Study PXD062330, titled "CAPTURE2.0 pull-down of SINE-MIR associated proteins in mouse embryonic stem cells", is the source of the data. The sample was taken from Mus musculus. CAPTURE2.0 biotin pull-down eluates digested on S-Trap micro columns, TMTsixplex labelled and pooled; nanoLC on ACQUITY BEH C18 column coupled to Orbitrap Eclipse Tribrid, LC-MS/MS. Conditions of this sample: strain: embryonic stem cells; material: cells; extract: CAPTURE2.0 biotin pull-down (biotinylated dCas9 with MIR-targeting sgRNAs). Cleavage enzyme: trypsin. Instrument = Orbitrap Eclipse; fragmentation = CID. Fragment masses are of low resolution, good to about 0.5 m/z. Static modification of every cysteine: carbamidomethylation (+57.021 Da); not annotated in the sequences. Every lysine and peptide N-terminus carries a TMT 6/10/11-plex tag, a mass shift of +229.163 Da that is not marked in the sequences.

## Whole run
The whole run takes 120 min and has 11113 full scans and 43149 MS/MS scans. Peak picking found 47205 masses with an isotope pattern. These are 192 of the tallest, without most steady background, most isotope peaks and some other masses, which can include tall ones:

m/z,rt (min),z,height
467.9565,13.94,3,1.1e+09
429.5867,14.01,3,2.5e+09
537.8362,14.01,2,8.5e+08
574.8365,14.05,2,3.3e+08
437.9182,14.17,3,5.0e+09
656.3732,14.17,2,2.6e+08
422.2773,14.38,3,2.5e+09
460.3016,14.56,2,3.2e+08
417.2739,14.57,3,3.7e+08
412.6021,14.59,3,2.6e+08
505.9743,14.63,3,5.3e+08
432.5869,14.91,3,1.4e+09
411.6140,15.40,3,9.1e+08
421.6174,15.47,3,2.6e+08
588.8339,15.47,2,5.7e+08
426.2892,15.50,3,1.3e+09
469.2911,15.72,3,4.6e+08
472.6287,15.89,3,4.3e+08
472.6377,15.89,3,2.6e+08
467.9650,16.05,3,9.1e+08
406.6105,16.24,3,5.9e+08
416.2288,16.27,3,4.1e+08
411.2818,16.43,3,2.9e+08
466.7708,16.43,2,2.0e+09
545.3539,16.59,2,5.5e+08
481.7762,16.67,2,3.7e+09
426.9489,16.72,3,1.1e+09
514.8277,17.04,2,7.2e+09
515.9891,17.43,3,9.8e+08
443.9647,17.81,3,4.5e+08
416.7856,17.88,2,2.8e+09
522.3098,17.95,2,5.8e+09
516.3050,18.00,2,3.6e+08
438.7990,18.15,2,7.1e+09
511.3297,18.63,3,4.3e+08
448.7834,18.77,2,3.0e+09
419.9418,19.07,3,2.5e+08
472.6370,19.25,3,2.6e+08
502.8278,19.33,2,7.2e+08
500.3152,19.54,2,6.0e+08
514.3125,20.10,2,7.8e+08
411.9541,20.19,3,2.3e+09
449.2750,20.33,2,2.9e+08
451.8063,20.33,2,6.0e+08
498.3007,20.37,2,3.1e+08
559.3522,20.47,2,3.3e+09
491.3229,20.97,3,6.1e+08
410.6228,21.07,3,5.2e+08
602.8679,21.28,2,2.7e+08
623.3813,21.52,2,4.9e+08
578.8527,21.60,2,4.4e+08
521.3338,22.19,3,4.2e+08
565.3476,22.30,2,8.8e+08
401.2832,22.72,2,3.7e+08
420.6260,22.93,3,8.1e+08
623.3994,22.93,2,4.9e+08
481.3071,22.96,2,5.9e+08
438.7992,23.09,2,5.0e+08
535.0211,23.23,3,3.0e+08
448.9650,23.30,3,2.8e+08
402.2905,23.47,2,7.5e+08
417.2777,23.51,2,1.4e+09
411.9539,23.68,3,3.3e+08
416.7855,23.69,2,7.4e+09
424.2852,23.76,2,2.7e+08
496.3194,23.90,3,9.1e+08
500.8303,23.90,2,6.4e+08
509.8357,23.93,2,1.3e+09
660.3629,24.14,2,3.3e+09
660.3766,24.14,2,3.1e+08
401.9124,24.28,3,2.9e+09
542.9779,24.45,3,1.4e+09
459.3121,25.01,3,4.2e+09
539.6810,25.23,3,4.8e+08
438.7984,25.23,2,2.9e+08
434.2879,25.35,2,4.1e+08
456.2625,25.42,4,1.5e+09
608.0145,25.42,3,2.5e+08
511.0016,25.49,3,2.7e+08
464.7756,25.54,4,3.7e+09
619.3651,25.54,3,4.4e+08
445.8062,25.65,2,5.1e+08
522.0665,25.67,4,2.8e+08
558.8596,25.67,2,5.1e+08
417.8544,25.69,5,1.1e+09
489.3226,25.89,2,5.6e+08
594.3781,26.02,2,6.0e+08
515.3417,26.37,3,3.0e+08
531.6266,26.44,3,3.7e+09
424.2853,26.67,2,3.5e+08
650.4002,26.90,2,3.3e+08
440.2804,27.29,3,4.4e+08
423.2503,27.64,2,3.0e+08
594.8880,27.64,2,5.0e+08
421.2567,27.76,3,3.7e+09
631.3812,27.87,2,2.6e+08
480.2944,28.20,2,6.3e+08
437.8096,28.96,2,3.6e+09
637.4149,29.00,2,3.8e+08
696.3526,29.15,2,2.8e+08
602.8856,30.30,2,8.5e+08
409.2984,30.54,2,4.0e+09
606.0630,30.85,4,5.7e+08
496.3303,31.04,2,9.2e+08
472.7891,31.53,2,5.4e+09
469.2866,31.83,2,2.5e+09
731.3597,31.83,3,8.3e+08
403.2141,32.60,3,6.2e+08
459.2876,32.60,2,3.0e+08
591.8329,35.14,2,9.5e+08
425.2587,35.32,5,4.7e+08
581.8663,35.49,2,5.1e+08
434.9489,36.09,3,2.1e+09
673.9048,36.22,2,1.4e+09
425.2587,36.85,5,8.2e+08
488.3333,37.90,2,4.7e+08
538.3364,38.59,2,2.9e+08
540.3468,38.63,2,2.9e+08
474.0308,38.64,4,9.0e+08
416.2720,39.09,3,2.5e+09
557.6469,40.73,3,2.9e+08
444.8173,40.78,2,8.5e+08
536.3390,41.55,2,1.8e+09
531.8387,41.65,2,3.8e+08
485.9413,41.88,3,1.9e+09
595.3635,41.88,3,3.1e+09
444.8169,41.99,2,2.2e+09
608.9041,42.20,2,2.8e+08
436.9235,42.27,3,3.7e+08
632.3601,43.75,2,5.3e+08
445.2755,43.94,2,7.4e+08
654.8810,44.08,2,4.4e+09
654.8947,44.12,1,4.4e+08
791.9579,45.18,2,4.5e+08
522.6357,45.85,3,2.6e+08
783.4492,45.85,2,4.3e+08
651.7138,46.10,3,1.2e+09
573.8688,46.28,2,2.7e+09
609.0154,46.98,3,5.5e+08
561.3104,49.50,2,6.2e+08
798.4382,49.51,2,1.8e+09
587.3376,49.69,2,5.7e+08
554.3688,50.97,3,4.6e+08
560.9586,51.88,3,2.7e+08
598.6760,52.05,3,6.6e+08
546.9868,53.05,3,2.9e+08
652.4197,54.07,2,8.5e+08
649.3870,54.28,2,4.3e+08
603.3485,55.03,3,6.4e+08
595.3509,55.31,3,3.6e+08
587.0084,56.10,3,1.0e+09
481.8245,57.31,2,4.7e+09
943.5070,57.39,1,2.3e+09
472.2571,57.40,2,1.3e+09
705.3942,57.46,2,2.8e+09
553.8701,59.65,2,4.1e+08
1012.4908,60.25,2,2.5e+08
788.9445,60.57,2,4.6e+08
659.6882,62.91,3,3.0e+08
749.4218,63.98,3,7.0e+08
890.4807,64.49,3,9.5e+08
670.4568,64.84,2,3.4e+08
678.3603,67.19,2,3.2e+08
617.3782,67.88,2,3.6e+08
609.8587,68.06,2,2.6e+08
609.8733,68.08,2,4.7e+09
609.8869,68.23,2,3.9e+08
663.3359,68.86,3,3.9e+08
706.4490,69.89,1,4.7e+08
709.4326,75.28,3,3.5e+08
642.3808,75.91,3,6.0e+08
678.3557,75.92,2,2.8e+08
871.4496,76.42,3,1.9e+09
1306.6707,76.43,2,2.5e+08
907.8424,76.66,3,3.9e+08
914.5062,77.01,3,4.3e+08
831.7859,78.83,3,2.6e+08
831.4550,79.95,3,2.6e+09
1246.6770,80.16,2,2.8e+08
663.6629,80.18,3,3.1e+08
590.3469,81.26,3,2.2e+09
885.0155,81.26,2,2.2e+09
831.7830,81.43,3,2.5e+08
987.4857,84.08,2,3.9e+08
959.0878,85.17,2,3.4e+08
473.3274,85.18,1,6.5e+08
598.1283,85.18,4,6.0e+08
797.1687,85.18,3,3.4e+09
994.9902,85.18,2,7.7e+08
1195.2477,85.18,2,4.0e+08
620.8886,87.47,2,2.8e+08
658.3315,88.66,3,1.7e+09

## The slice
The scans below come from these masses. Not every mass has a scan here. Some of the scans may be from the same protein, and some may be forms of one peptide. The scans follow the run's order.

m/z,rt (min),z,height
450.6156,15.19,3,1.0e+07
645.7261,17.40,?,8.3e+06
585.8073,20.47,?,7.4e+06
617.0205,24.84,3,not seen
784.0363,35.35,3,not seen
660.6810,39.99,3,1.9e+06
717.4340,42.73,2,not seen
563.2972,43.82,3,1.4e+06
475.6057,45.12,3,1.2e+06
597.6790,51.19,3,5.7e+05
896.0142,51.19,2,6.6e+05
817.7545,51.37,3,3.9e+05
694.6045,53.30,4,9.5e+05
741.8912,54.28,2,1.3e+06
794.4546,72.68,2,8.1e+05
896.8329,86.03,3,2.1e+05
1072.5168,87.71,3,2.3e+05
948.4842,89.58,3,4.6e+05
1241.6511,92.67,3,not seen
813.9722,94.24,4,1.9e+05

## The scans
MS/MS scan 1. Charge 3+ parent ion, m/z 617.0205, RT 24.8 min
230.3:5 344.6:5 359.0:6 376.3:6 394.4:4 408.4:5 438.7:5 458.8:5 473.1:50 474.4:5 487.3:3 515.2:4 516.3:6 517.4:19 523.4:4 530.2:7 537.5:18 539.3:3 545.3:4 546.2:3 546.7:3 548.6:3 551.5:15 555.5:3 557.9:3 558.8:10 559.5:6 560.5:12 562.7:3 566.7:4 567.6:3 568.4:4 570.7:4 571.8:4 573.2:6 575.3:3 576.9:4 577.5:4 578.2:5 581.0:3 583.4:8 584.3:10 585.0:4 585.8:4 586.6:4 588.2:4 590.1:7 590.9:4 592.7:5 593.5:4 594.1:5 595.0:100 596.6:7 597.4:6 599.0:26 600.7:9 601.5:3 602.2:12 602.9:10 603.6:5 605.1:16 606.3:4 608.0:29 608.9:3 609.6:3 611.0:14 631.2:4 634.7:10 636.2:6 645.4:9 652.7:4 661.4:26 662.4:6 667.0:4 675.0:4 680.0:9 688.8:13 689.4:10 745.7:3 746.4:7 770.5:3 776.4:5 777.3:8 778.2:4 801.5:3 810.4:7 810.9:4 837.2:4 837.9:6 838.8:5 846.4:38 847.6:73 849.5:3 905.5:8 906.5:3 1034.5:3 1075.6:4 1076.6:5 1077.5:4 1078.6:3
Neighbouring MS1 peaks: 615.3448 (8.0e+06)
Leading candidate: EKVEEDTSPK
Confidence: 0.99
From: Chromatin assembly factor 1 subunit A (Chaf1a, Q9QWF0)
Fragment assignments: {"376.3": "y1", "560.5": "y3", "661.4": "y4", "776.4": "y5", "905.5": "y6", "1034.5": "y7", "537.5": "b5²⁺", "595.0": "b6²⁺", "645.4": "b7²⁺", "688.8": "b8²⁺", "680.0": "b8-H2O²⁺", "473.1": "y2 or b4²⁺", "558.8": "y8-NH3²⁺ or y8-H2O²⁺", "611.0": "parent-H2O³⁺", "662.4": "y4 M+1", "906.5": "y6 M+1"}

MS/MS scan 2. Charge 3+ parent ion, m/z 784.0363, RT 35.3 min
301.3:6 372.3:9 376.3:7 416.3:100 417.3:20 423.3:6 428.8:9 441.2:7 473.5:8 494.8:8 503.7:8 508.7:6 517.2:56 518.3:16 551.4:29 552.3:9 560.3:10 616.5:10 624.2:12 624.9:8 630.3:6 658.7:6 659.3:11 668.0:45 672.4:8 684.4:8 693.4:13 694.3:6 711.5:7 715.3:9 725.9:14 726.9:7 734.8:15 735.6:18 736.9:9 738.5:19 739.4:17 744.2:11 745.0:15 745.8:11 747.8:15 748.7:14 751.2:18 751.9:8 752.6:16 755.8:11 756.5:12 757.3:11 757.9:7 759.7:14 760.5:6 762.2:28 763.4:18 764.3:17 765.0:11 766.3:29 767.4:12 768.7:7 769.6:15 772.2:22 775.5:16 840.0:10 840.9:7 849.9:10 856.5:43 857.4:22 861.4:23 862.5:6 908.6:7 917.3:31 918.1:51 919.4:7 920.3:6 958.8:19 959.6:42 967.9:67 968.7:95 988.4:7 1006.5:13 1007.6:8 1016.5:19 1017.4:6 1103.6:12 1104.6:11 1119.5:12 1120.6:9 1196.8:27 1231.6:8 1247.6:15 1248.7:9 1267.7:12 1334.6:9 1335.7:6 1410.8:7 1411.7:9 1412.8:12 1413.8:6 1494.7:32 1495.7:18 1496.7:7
Leading candidate: TGDCQAGSLQSCPELTPGSR
Confidence: 0.99
From: Chromatin assembly factor 1 subunit A (Chaf1a, Q9QWF0)
Fragment assignments: {"416.3": "y4", "517.2": "y5", "630.3": "y6", "856.5": "y8", "428.8": "y8²⁺", "1016.5": "y9", "1103.6": "y10", "1231.6": "y11", "616.5": "y11²⁺", "745.0": "y14²⁺", "919.4": "b7", "1006.5": "b8", "1119.5": "b9", "1247.6": "b10", "624.2": "b10²⁺", "1334.6": "b11", "668.0": "b11²⁺", "1494.7": "b12", "747.8": "b12²⁺", "917.3": "b15²⁺", "967.9": "b16²⁺", "301.3": "y3-H2O", "988.4": "b8-H2O", "908.6": "b15-H2O²⁺", "417.3": "y4 M+1", "518.3": "y5 M+1", "857.4": "y8 M+1", "1007.6": "b8 M+1", "1017.4": "y9 M+1", "1104.6": "y10 M+1", "1120.6": "b9 M+1", "1248.7": "b10 M+1", "1335.7": "b11 M+1", "1495.7": "b12 M+1"}

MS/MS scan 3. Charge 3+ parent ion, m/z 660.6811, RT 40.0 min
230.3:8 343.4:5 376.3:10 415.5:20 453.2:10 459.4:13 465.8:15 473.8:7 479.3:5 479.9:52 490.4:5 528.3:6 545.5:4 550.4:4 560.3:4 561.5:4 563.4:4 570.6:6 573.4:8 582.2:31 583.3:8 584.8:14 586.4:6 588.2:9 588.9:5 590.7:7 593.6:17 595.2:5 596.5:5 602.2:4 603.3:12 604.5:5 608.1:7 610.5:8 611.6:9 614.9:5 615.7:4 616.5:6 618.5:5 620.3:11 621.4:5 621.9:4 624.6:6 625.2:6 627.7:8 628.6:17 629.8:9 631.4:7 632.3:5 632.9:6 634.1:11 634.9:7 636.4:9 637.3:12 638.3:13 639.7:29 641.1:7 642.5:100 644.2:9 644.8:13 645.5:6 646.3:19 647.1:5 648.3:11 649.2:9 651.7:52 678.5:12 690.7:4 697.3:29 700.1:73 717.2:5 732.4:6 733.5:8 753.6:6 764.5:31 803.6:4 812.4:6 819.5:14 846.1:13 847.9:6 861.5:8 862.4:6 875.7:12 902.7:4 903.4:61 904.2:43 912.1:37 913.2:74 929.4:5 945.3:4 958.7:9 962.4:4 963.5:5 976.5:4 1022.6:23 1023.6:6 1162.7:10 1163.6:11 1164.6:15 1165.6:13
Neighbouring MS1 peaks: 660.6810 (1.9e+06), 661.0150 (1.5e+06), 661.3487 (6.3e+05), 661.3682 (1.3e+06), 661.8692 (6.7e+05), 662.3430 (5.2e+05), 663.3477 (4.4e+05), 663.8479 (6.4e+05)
Leading candidate: IKEEPLDDEYDR
Confidence: 0.99
From: Zinc finger MYM-type protein 4 (Zmym4, A2A791)
Fragment assignments: {"453.2": "y3", "582.2": "y4", "697.3": "y5", "812.4": "y6", "1022.6": "y8", "819.5": "y11²⁺", "343.4": "b1", "415.5": "b3²⁺", "958.7": "b4", "479.9": "b4²⁺", "584.8": "b6²⁺", "642.5": "b7²⁺", "700.1": "b8²⁺", "764.5": "b9²⁺", "846.1": "b10²⁺", "903.4": "b11²⁺", "583.3": "y4 M+1", "1023.6": "y8 M+1"}

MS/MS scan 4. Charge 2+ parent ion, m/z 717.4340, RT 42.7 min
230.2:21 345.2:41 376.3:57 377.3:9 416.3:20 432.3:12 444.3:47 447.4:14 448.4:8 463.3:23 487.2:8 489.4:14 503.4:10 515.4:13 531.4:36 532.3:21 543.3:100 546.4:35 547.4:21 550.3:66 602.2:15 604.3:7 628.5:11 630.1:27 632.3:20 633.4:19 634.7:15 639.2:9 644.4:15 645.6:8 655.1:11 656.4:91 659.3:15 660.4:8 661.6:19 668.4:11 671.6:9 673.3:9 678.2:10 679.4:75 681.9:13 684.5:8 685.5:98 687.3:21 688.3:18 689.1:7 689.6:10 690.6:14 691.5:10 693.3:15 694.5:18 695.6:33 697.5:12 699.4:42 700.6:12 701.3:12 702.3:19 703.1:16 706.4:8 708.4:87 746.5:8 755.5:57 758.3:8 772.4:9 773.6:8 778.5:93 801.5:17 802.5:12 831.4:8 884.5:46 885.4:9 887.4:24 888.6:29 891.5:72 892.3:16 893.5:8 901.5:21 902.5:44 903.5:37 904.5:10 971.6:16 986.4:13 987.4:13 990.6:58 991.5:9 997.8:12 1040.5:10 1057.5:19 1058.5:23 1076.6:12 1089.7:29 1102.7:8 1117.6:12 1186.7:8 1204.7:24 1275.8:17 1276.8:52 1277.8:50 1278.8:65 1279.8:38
Leading candidate: DVVIVESSK
Confidence: 0.99
From: Chromatin assembly factor 1 subunit A (Chaf1a, Q9QWF0)
Fragment assignments: {"376.3": "y1", "463.3": "y2", "550.3": "y3", "679.4": "y4", "778.5": "y5", "891.5": "y6", "990.6": "y7", "1089.7": "y8", "345.2": "b1", "444.3": "b2", "543.3": "b3", "656.4": "b4", "755.5": "b5", "884.5": "b6", "971.6": "b7", "1058.5": "b8", "1040.5": "b8-H2O", "416.3": "a2", "515.4": "a3", "708.4": "parent-H2O²⁺", "377.3": "y1 M+1", "885.4": "b6 M+1", "892.3": "y6 M+1", "991.5": "y7 M+1"}

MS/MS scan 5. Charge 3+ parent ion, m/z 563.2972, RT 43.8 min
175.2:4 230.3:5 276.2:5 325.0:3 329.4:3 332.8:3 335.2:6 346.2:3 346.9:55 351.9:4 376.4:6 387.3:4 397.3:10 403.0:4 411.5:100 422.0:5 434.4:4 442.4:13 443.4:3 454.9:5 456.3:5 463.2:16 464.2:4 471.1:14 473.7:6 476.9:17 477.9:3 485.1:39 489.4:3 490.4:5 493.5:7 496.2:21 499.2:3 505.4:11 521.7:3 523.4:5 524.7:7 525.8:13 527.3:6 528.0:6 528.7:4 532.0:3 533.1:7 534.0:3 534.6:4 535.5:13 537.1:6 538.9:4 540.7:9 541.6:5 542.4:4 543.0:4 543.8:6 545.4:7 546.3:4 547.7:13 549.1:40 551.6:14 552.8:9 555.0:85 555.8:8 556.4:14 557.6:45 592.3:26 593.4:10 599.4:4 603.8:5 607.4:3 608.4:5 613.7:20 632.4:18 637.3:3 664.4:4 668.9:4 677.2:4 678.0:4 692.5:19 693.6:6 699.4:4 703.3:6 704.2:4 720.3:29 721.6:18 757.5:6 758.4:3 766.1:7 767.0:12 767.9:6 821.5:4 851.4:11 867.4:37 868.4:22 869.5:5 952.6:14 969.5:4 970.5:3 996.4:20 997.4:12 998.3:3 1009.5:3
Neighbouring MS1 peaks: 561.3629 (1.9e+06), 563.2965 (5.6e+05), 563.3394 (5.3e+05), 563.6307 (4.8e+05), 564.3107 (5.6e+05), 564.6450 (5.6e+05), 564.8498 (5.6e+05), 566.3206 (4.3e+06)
Leading candidate: VIIHEFQEQCR
Confidence: 0.99
From: Chromatin assembly factor 1 subunit A (Chaf1a, Q9QWF0)
Fragment assignments: {"175.2": "y1", "335.2": "y2", "463.2": "y3", "592.3": "y4", "720.3": "y5", "867.4": "y6", "996.4": "y7", "442.4": "b2", "692.5": "b4", "346.9": "b4²⁺", "821.5": "b5", "411.5": "b5²⁺", "485.1": "b6²⁺", "549.1": "b7²⁺", "613.7": "b8²⁺", "557.6": "parent-H2O³⁺", "443.4": "b2 M+1", "464.2": "y3 M+1", "593.4": "y4 M+1", "693.6": "b4 M+1", "868.4": "y6 M+1", "997.4": "y7 M+1"}

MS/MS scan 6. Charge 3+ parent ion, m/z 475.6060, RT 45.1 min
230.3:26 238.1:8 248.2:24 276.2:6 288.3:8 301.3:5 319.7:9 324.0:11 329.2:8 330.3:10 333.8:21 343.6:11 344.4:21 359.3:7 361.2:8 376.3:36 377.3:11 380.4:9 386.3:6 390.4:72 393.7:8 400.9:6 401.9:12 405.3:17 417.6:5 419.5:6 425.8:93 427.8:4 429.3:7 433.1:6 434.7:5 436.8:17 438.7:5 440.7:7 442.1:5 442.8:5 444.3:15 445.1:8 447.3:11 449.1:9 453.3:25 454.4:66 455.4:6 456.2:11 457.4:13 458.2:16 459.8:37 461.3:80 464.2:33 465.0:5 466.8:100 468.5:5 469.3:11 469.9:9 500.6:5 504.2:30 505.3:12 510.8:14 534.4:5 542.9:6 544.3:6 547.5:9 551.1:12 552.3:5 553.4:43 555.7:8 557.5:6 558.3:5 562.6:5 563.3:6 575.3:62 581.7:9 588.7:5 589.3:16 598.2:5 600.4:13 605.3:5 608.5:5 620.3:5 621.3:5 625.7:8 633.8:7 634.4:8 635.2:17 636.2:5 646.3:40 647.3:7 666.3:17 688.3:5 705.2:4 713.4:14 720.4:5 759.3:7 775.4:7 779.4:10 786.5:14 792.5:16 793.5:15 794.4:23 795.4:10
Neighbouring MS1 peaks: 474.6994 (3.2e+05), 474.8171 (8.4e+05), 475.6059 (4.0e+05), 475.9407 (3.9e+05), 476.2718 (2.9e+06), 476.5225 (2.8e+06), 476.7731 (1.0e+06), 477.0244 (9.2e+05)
Leading candidate: HADILAAVETR
Confidence: 0.99
From: F-box only protein 28 (Fbxo28, Q8BIG4)
Fragment assignments: {"276.2": "y2", "405.3": "y3", "504.2": "y4", "288.3": "y5²⁺", "646.3": "y6", "324.0": "y6²⁺", "380.4": "y7²⁺", "436.8": "y8²⁺", "553.4": "b3", "666.3": "b4", "333.8": "b4²⁺", "779.4": "b5", "390.4": "b5²⁺", "425.8": "b6²⁺", "461.3": "b7²⁺", "510.8": "b8²⁺", "575.3": "y5 or b9²⁺", "469.9": "parent-H2O³⁺", "505.3": "y4 M+1", "647.3": "y6 M+1"}

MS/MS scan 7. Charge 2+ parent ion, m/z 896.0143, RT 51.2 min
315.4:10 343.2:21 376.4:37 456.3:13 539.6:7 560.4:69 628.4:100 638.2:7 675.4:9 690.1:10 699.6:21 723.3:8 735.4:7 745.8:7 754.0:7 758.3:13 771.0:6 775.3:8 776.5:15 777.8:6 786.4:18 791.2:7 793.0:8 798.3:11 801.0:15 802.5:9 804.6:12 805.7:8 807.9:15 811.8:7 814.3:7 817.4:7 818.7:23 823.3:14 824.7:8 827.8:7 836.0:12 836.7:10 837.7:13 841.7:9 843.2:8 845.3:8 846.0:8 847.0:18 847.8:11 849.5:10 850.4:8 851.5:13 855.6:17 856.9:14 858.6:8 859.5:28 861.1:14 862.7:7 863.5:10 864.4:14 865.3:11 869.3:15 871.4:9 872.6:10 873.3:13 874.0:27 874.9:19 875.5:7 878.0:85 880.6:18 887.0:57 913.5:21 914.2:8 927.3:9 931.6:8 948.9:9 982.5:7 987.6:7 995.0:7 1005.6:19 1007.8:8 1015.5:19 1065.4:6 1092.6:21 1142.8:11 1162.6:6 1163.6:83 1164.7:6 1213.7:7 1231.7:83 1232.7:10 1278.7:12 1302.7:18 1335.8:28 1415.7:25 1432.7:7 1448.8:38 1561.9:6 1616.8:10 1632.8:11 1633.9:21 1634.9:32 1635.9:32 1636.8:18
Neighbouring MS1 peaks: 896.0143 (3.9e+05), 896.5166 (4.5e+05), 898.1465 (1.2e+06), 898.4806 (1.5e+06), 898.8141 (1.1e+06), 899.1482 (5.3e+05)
Leading candidate: IIGDASTQTDALK
Confidence: 0.99
From: Zinc finger MYM-type protein 4 (Zmym4, A2A791)
Fragment assignments: {"376.4": "y1", "560.4": "y3", "675.4": "y4", "776.5": "y5", "1005.6": "y7", "1092.6": "y8", "1163.6": "y9", "1278.7": "y10", "1335.8": "y11", "1448.8": "y12", "343.2": "b1", "456.3": "b2", "628.4": "b4", "699.6": "b5", "786.4": "b6", "1015.5": "b8", "1231.7": "b10", "1302.7": "b11", "1415.7": "b12", "1213.7": "b10-H2O", "315.4": "a1", "859.5": "a7", "887.0": "parent-H2O²⁺", "1164.7": "y9 M+1", "1232.7": "b10 M+1"}

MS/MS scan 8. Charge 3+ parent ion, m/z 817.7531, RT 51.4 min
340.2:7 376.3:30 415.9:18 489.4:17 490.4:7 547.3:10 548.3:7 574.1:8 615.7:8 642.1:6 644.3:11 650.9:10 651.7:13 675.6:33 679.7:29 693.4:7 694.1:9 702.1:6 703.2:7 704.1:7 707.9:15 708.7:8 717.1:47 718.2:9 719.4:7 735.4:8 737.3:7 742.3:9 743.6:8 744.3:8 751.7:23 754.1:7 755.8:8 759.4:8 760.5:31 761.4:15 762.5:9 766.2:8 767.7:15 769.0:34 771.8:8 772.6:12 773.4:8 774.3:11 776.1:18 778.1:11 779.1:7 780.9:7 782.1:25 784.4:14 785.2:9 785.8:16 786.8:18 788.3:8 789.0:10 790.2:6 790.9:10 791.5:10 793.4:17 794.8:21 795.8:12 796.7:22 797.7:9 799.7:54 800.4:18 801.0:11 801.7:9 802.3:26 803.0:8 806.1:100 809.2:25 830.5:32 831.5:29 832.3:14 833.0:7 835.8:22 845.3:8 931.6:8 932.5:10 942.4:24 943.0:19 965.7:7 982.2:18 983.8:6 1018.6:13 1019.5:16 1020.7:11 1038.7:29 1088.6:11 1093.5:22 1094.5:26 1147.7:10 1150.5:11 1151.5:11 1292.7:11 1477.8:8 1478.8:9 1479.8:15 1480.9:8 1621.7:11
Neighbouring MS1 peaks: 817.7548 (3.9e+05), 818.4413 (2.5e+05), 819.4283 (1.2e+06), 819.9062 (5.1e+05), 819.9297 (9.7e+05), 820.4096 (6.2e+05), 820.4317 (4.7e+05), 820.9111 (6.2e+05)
Leading candidate: EDSGSASTEGPGQSTPMLLK selected as M+1
Confidence: 0.85
From: Chromatin assembly factor 1 subunit A (Chaf1a, Q9QWF0)
Fragment assignments: {"376.3": "y1", "489.4": "y2", "830.5": "y5", "415.9": "y5²⁺", "931.6": "y6", "1018.6": "y7", "574.1": "y8²⁺", "650.9": "y10²⁺", "679.7": "y11²⁺", "744.3": "y12²⁺", "794.8": "y13²⁺", "1093.5": "b9", "1150.5": "b10", "717.1": "b13²⁺", "760.5": "b14²⁺", "707.9": "b13-H2O²⁺", "490.4": "y2 M+1"}

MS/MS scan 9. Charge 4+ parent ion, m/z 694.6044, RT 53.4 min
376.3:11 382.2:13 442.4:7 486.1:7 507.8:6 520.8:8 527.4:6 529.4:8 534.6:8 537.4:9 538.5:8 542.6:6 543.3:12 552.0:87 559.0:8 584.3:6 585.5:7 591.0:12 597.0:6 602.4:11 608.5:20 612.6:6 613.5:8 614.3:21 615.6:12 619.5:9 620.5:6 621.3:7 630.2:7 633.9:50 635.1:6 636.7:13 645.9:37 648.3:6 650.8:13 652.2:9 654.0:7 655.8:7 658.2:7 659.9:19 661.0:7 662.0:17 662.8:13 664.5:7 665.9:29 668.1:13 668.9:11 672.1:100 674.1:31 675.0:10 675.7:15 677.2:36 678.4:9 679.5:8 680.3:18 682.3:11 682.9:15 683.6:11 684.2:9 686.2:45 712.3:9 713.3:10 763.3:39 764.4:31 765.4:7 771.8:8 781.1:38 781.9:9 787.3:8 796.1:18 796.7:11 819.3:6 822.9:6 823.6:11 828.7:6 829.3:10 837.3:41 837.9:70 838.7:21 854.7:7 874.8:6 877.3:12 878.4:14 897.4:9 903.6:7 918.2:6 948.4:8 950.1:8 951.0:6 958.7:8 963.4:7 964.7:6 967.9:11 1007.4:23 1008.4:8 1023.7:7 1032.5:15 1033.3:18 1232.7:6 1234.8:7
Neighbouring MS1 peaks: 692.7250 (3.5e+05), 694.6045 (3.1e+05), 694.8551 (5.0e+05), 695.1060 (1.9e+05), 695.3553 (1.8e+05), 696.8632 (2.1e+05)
Leading candidate: AANQVEETLHTHLPQNPETNFR
Confidence: 0.99
From: Zinc finger MYM-type protein 4 (Zmym4, A2A791)
Fragment assignments: {"763.3": "y6", "382.2": "y6²⁺", "877.3": "y7", "552.0": "y9²⁺", "608.5": "y10²⁺", "677.2": "y11²⁺", "796.1": "y13²⁺", "602.4": "y15³⁺", "967.9": "y16²⁺", "1032.5": "y17²⁺", "614.3": "b4", "713.3": "b5", "662.0": "b10²⁺", "712.3": "b11²⁺", "781.1": "b12²⁺", "837.9": "b13²⁺", "950.1": "b15²⁺", "633.9": "b15³⁺", "1007.4": "b16²⁺", "648.3": "y5-H2O"}

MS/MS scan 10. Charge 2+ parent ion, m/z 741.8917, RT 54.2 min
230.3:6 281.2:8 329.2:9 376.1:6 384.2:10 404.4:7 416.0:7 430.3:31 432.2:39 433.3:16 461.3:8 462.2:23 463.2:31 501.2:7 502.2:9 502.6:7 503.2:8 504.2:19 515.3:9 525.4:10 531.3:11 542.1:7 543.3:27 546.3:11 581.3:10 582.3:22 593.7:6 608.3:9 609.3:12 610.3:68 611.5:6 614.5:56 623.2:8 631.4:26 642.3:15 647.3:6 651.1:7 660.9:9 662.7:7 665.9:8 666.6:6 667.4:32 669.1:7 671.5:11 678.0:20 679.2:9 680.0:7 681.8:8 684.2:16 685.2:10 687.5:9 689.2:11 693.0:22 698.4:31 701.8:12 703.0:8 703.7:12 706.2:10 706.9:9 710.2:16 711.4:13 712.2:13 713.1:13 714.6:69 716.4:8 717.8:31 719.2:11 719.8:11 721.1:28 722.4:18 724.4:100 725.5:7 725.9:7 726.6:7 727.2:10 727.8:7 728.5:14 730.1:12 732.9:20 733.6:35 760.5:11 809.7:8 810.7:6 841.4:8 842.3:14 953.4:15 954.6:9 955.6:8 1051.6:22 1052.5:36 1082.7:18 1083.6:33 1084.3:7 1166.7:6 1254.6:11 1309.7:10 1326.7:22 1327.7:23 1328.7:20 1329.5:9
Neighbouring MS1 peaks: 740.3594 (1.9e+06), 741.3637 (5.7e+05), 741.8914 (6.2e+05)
Leading candidate: SDVFYLQPER
Confidence: 0.90
From: Zinc finger MYM-type protein 4 (Zmym4, A2A791)
Fragment assignments: {"642.3": "y5", "1051.6": "y8", "1166.7": "y9", "432.2": "b2", "531.3": "b3", "841.4": "b5", "1082.7": "b7", "384.2": "y3-NH3", "404.4": "a2", "732.9": "parent-H2O²⁺", "433.3": "b2 M+1"}

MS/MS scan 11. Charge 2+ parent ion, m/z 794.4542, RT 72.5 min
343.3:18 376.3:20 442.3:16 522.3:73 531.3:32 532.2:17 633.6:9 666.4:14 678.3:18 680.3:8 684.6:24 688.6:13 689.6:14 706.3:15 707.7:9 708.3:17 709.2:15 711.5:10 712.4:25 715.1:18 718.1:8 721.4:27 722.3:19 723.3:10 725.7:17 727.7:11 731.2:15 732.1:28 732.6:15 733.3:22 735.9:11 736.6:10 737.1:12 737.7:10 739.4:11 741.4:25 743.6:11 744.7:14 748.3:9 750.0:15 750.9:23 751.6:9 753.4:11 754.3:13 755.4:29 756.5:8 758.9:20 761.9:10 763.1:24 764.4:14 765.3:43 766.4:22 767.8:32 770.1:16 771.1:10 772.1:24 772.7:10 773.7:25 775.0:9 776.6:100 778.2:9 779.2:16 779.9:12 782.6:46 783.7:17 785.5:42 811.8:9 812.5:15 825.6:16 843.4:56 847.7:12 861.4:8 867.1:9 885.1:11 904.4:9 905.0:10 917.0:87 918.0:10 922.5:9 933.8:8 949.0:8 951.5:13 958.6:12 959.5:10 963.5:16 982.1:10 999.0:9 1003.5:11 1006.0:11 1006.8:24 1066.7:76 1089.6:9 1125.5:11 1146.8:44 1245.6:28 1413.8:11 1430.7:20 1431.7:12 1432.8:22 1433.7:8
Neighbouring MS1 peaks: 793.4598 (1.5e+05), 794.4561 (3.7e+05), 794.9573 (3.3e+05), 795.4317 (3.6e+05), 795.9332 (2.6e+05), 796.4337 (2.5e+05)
Leading candidate: LVGGQGPIDSFLR
Confidence: 0.99
From: Chromatin assembly factor 1 subunit A (Chaf1a, Q9QWF0)
Fragment assignments: {"522.3": "y4", "847.7": "y7", "904.4": "y8", "1089.6": "y10", "1146.8": "y11", "1245.6": "y12", "343.3": "b1", "442.3": "b2", "684.6": "b5", "741.4": "b6", "951.5": "b8", "1066.7": "b9", "1413.8": "b12", "666.4": "b5-H2O", "785.5": "parent-H2O²⁺"}

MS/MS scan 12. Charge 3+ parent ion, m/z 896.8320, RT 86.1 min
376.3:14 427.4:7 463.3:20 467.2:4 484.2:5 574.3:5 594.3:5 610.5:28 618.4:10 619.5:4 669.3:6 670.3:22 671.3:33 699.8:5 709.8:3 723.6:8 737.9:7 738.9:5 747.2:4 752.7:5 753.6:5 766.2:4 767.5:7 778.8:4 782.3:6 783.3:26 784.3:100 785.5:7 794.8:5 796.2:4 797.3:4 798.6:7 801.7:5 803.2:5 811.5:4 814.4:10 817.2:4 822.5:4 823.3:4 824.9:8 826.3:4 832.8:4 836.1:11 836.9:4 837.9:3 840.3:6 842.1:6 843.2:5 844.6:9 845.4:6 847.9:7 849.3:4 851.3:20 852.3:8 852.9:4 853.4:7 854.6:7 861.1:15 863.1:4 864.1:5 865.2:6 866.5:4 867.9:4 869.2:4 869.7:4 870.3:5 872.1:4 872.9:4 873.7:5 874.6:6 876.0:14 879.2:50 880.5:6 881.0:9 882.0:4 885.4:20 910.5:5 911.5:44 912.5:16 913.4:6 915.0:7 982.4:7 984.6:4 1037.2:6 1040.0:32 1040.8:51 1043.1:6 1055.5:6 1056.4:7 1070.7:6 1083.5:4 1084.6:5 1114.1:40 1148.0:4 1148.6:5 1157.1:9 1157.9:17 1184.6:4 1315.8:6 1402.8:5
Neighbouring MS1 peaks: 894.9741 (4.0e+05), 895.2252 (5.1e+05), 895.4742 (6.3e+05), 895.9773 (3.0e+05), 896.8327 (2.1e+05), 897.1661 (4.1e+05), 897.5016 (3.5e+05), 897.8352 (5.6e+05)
Leading candidate: LMGSPPVPGPSAALTTMQLFSK
Confidence: 0.90
From: F-box only protein 28 (Fbxo28, Q8BIG4)
Fragment assignments: {"376.3": "y1", "463.3": "y2", "610.5": "y3", "723.6": "y4", "1184.6": "y8", "618.4": "b4", "911.5": "b7", "1040.0": "b19²⁺", "1114.1": "b20²⁺", "1157.1": "b21²⁺", "619.5": "b4 M+1", "912.5": "b7 M+1"}

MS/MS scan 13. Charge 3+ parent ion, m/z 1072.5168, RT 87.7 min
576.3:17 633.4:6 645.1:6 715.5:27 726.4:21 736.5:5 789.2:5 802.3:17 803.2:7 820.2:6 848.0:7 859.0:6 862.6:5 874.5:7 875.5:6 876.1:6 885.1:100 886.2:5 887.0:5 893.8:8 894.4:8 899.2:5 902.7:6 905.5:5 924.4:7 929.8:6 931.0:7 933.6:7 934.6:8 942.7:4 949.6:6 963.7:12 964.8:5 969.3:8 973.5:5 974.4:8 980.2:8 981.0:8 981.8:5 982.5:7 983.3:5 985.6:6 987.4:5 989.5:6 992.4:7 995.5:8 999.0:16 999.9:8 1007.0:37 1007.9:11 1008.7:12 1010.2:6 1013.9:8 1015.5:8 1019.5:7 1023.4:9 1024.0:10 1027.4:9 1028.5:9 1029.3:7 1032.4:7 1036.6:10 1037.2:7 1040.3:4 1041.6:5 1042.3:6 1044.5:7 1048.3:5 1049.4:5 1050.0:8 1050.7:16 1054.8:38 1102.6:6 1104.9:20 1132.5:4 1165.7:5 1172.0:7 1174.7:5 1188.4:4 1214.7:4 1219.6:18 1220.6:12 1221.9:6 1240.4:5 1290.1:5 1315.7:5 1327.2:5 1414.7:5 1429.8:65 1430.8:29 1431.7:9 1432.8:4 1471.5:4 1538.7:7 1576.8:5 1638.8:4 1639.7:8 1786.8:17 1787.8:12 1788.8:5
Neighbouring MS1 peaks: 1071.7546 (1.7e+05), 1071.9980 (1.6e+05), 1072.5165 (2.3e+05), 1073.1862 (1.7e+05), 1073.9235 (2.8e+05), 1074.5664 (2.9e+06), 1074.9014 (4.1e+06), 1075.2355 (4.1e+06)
Leading candidate: SCVPNSPMWYSTFPIDPGTLDTMLTR
Confidence: 0.90
From: Zinc finger MYM-type protein 4 (Zmym4, A2A791)
Fragment assignments: {"736.5": "y6", "1219.6": "y11", "1429.8": "y13", "715.5": "y13²⁺", "1576.8": "y14", "789.2": "y14²⁺", "576.3": "b3", "874.5": "b6", "1102.6": "b8", "726.4": "b10²⁺", "1538.7": "b11", "1639.7": "b12", "1786.8": "b13", "894.4": "b13²⁺", "999.0": "b15²⁺", "885.1": "b13-H2O²⁺", "1104.9": "b17²⁺ or y10", "1220.6": "y11 M+1", "1430.8": "y13 M+1", "1787.8": "b13 M+1"}

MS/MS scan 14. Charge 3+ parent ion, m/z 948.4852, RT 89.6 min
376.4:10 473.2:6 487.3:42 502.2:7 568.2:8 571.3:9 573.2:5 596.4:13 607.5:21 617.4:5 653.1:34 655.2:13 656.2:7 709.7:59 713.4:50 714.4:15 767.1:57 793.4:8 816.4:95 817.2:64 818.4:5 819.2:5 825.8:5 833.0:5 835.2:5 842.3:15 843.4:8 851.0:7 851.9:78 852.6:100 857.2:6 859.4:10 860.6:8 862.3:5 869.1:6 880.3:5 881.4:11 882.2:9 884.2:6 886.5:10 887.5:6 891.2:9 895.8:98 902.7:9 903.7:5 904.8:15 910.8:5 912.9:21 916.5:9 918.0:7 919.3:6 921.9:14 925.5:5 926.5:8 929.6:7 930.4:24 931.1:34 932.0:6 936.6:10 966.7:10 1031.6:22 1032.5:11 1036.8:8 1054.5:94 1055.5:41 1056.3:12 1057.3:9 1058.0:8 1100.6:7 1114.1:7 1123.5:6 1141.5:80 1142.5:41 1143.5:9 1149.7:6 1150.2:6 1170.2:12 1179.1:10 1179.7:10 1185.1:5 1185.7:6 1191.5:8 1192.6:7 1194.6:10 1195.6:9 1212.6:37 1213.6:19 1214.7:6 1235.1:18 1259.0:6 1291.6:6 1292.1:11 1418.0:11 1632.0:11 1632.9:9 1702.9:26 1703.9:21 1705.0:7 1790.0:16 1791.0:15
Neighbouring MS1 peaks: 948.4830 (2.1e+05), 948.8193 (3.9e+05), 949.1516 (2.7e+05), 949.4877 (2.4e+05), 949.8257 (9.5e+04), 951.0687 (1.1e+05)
Leading candidate: LLQQFTACLLDVASPDEPEPGASR
Confidence: 0.99
From: Chromatin assembly factor 1 subunit A (Chaf1a, Q9QWF0)
Fragment assignments: {"487.3": "y5", "713.4": "y7", "842.3": "y8", "1054.5": "y10", "1141.5": "y11", "571.3": "y11²⁺", "1212.6": "y12", "859.4": "b5", "1031.6": "b7", "596.4": "b8²⁺", "1418.0": "b10", "767.1": "b11²⁺", "1632.0": "b12", "816.4": "b12²⁺", "1702.9": "b13", "851.9": "b13²⁺", "1790.0": "b14", "895.8": "b14²⁺", "1179.1": "b19²⁺", "1292.1": "b22²⁺", "1123.5": "y11-H2O", "1185.7": "y22-H2O²⁺", "886.5": "b14-H2O²⁺", "1170.2": "b19-H2O²⁺", "1194.6": "y22²⁺ or y12-H2O", "714.4": "y7 M+1", "843.4": "y8 M+1", "1032.5": "b7 M+1", "1055.5": "y10 M+1", "1142.5": "y11 M+1", "1213.6": "y12 M+1", "1632.9": "b12 M+1", "1703.9": "b13 M+1", "1791.0": "b14 M+1"}

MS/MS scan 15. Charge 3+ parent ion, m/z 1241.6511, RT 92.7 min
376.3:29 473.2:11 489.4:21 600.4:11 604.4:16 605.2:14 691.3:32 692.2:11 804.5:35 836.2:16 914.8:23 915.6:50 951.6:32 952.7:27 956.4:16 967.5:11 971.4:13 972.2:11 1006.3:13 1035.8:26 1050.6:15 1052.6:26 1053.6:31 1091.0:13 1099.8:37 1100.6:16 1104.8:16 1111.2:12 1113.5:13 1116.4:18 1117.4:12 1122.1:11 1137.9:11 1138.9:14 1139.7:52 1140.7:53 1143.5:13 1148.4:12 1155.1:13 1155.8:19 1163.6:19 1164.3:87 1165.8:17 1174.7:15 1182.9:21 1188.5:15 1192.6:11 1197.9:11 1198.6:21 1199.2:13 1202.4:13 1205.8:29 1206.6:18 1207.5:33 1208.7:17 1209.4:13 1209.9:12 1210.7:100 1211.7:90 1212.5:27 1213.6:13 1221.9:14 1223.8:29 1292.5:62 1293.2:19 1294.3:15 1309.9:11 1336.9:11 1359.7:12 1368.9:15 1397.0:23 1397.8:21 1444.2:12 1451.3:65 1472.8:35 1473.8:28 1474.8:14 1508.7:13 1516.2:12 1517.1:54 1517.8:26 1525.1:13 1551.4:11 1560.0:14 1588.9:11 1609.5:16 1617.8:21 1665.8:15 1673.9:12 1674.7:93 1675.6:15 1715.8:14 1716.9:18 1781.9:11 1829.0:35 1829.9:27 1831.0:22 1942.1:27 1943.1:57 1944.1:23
Leading candidate: AALDQDLCDQLDQLLQQQSVASTFLSDLK selected as M+1
Confidence: 0.90
From: Chromatin assembly factor 1 subunit A (Chaf1a, Q9QWF0)
Fragment assignments: {"376.3": "y1", "489.4": "y2", "604.4": "y3", "691.3": "y4", "804.5": "y5", "951.6": "y6", "1052.6": "y7", "1139.7": "y8", "1210.7": "y9", "1309.9": "y10", "600.4": "b4", "1359.7": "b10", "1472.8": "b11", "1715.8": "b13", "1829.0": "b14", "1942.1": "b15", "971.4": "b15²⁺", "1035.8": "b16²⁺", "1099.8": "b17²⁺", "1163.6": "b18²⁺", "1207.5": "b19²⁺", "1292.5": "b21²⁺", "1516.2": "b25²⁺", "1560.0": "b26²⁺", "1673.9": "b28²⁺", "692.2": "y4 M+1", "1211.7": "y9 M+1", "1473.8": "b11 M+1", "1716.9": "b13 M+1", "1829.9": "b14 M+1"}

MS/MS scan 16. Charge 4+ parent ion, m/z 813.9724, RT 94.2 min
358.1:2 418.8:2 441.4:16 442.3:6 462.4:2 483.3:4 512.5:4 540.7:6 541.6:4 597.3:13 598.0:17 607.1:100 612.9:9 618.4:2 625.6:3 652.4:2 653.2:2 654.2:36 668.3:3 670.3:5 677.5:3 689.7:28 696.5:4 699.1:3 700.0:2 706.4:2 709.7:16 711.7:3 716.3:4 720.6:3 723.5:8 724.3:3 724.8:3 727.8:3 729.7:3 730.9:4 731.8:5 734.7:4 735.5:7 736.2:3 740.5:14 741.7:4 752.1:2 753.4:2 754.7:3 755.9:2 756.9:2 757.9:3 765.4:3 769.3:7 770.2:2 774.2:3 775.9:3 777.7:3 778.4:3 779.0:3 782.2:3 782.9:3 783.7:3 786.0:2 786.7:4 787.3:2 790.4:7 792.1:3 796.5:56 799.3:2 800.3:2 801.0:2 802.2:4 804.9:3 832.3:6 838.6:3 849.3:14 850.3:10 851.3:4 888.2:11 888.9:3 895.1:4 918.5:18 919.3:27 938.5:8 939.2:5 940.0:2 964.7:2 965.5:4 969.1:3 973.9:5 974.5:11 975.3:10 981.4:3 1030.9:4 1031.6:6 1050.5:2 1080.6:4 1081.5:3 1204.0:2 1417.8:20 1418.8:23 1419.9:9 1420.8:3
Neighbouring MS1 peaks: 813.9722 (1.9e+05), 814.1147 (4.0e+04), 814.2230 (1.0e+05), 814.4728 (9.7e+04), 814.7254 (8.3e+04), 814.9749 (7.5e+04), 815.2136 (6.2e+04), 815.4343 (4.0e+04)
Leading candidate: VPVVVLEDILATKPSIASLPMMSLDR
Confidence: 0.90
From: Chromatin assembly factor 1 subunit A (Chaf1a, Q9QWF0)
Fragment assignments: {"849.3": "y7", "1417.8": "y13", "709.7": "y13²⁺", "888.2": "y14²⁺", "938.5": "y15²⁺", "974.5": "y16²⁺", "723.5": "b5", "1080.6": "b8", "654.2": "b10²⁺", "689.7": "b11²⁺", "918.5": "b13²⁺", "1081.5": "b8 M+1"}

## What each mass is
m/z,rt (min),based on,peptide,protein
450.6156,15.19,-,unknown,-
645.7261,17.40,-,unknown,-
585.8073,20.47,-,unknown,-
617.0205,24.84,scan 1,EKVEEDTSPK,Chaf1a
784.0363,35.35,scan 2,TGDCQAGSLQSCPELTPGSR,Chaf1a
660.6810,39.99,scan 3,IKEEPLDDEYDR,Zmym4
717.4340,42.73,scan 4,DVVIVESSK,Chaf1a
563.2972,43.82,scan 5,VIIHEFQEQCR,Chaf1a
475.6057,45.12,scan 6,HADILAAVETR,Fbxo28
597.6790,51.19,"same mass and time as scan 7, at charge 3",IIGDASTQTDALK,Zmym4
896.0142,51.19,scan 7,IIGDASTQTDALK,Zmym4
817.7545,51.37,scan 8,EDSGSASTEGPGQSTPMLLK selected as M+1,Chaf1a
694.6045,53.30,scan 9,AANQVEETLHTHLPQNPETNFR,Zmym4
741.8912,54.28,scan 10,SDVFYLQPER,Zmym4
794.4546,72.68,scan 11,LVGGQGPIDSFLR,Chaf1a
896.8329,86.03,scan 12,LMGSPPVPGPSAALTTMQLFSK,Fbxo28
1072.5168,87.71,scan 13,SCVPNSPMWYSTFPIDPGTLDTMLTR,Zmym4
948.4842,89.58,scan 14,LLQQFTACLLDVASPDEPEPGASR,Chaf1a
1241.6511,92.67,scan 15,AALDQDLCDQLDQLLQQQSVASTFLSDLK selected as M+1,Chaf1a
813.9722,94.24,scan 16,VPVVVLEDILATKPSIASLPMMSLDR,Chaf1a

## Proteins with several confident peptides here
- Scans 1, 2, 4, 5, 8, 11, 14, 15 and 16: 9 peptides of Chromatin assembly factor 1 subunit A (Chaf1a, Q9QWF0). These scans cover residues 44-53, 86-98, 180-199, 221-246, 464-492, 515-523, 683-706, 731-741 and 824-843 of its 911 residues.
- Scans 3, 7, 9, 10 and 13: 5 peptides of Zinc finger MYM-type protein 4 (Zmym4, A2A791). These scans cover residues 202-223, 249-260, 920-932 and 1489-1524 of its 1549 residues.
- Scans 6 and 12: 2 peptides of F-box only protein 28 (Fbxo28, Q8BIG4). These scans cover residues 139-149 and 232-253 of its 368 residues.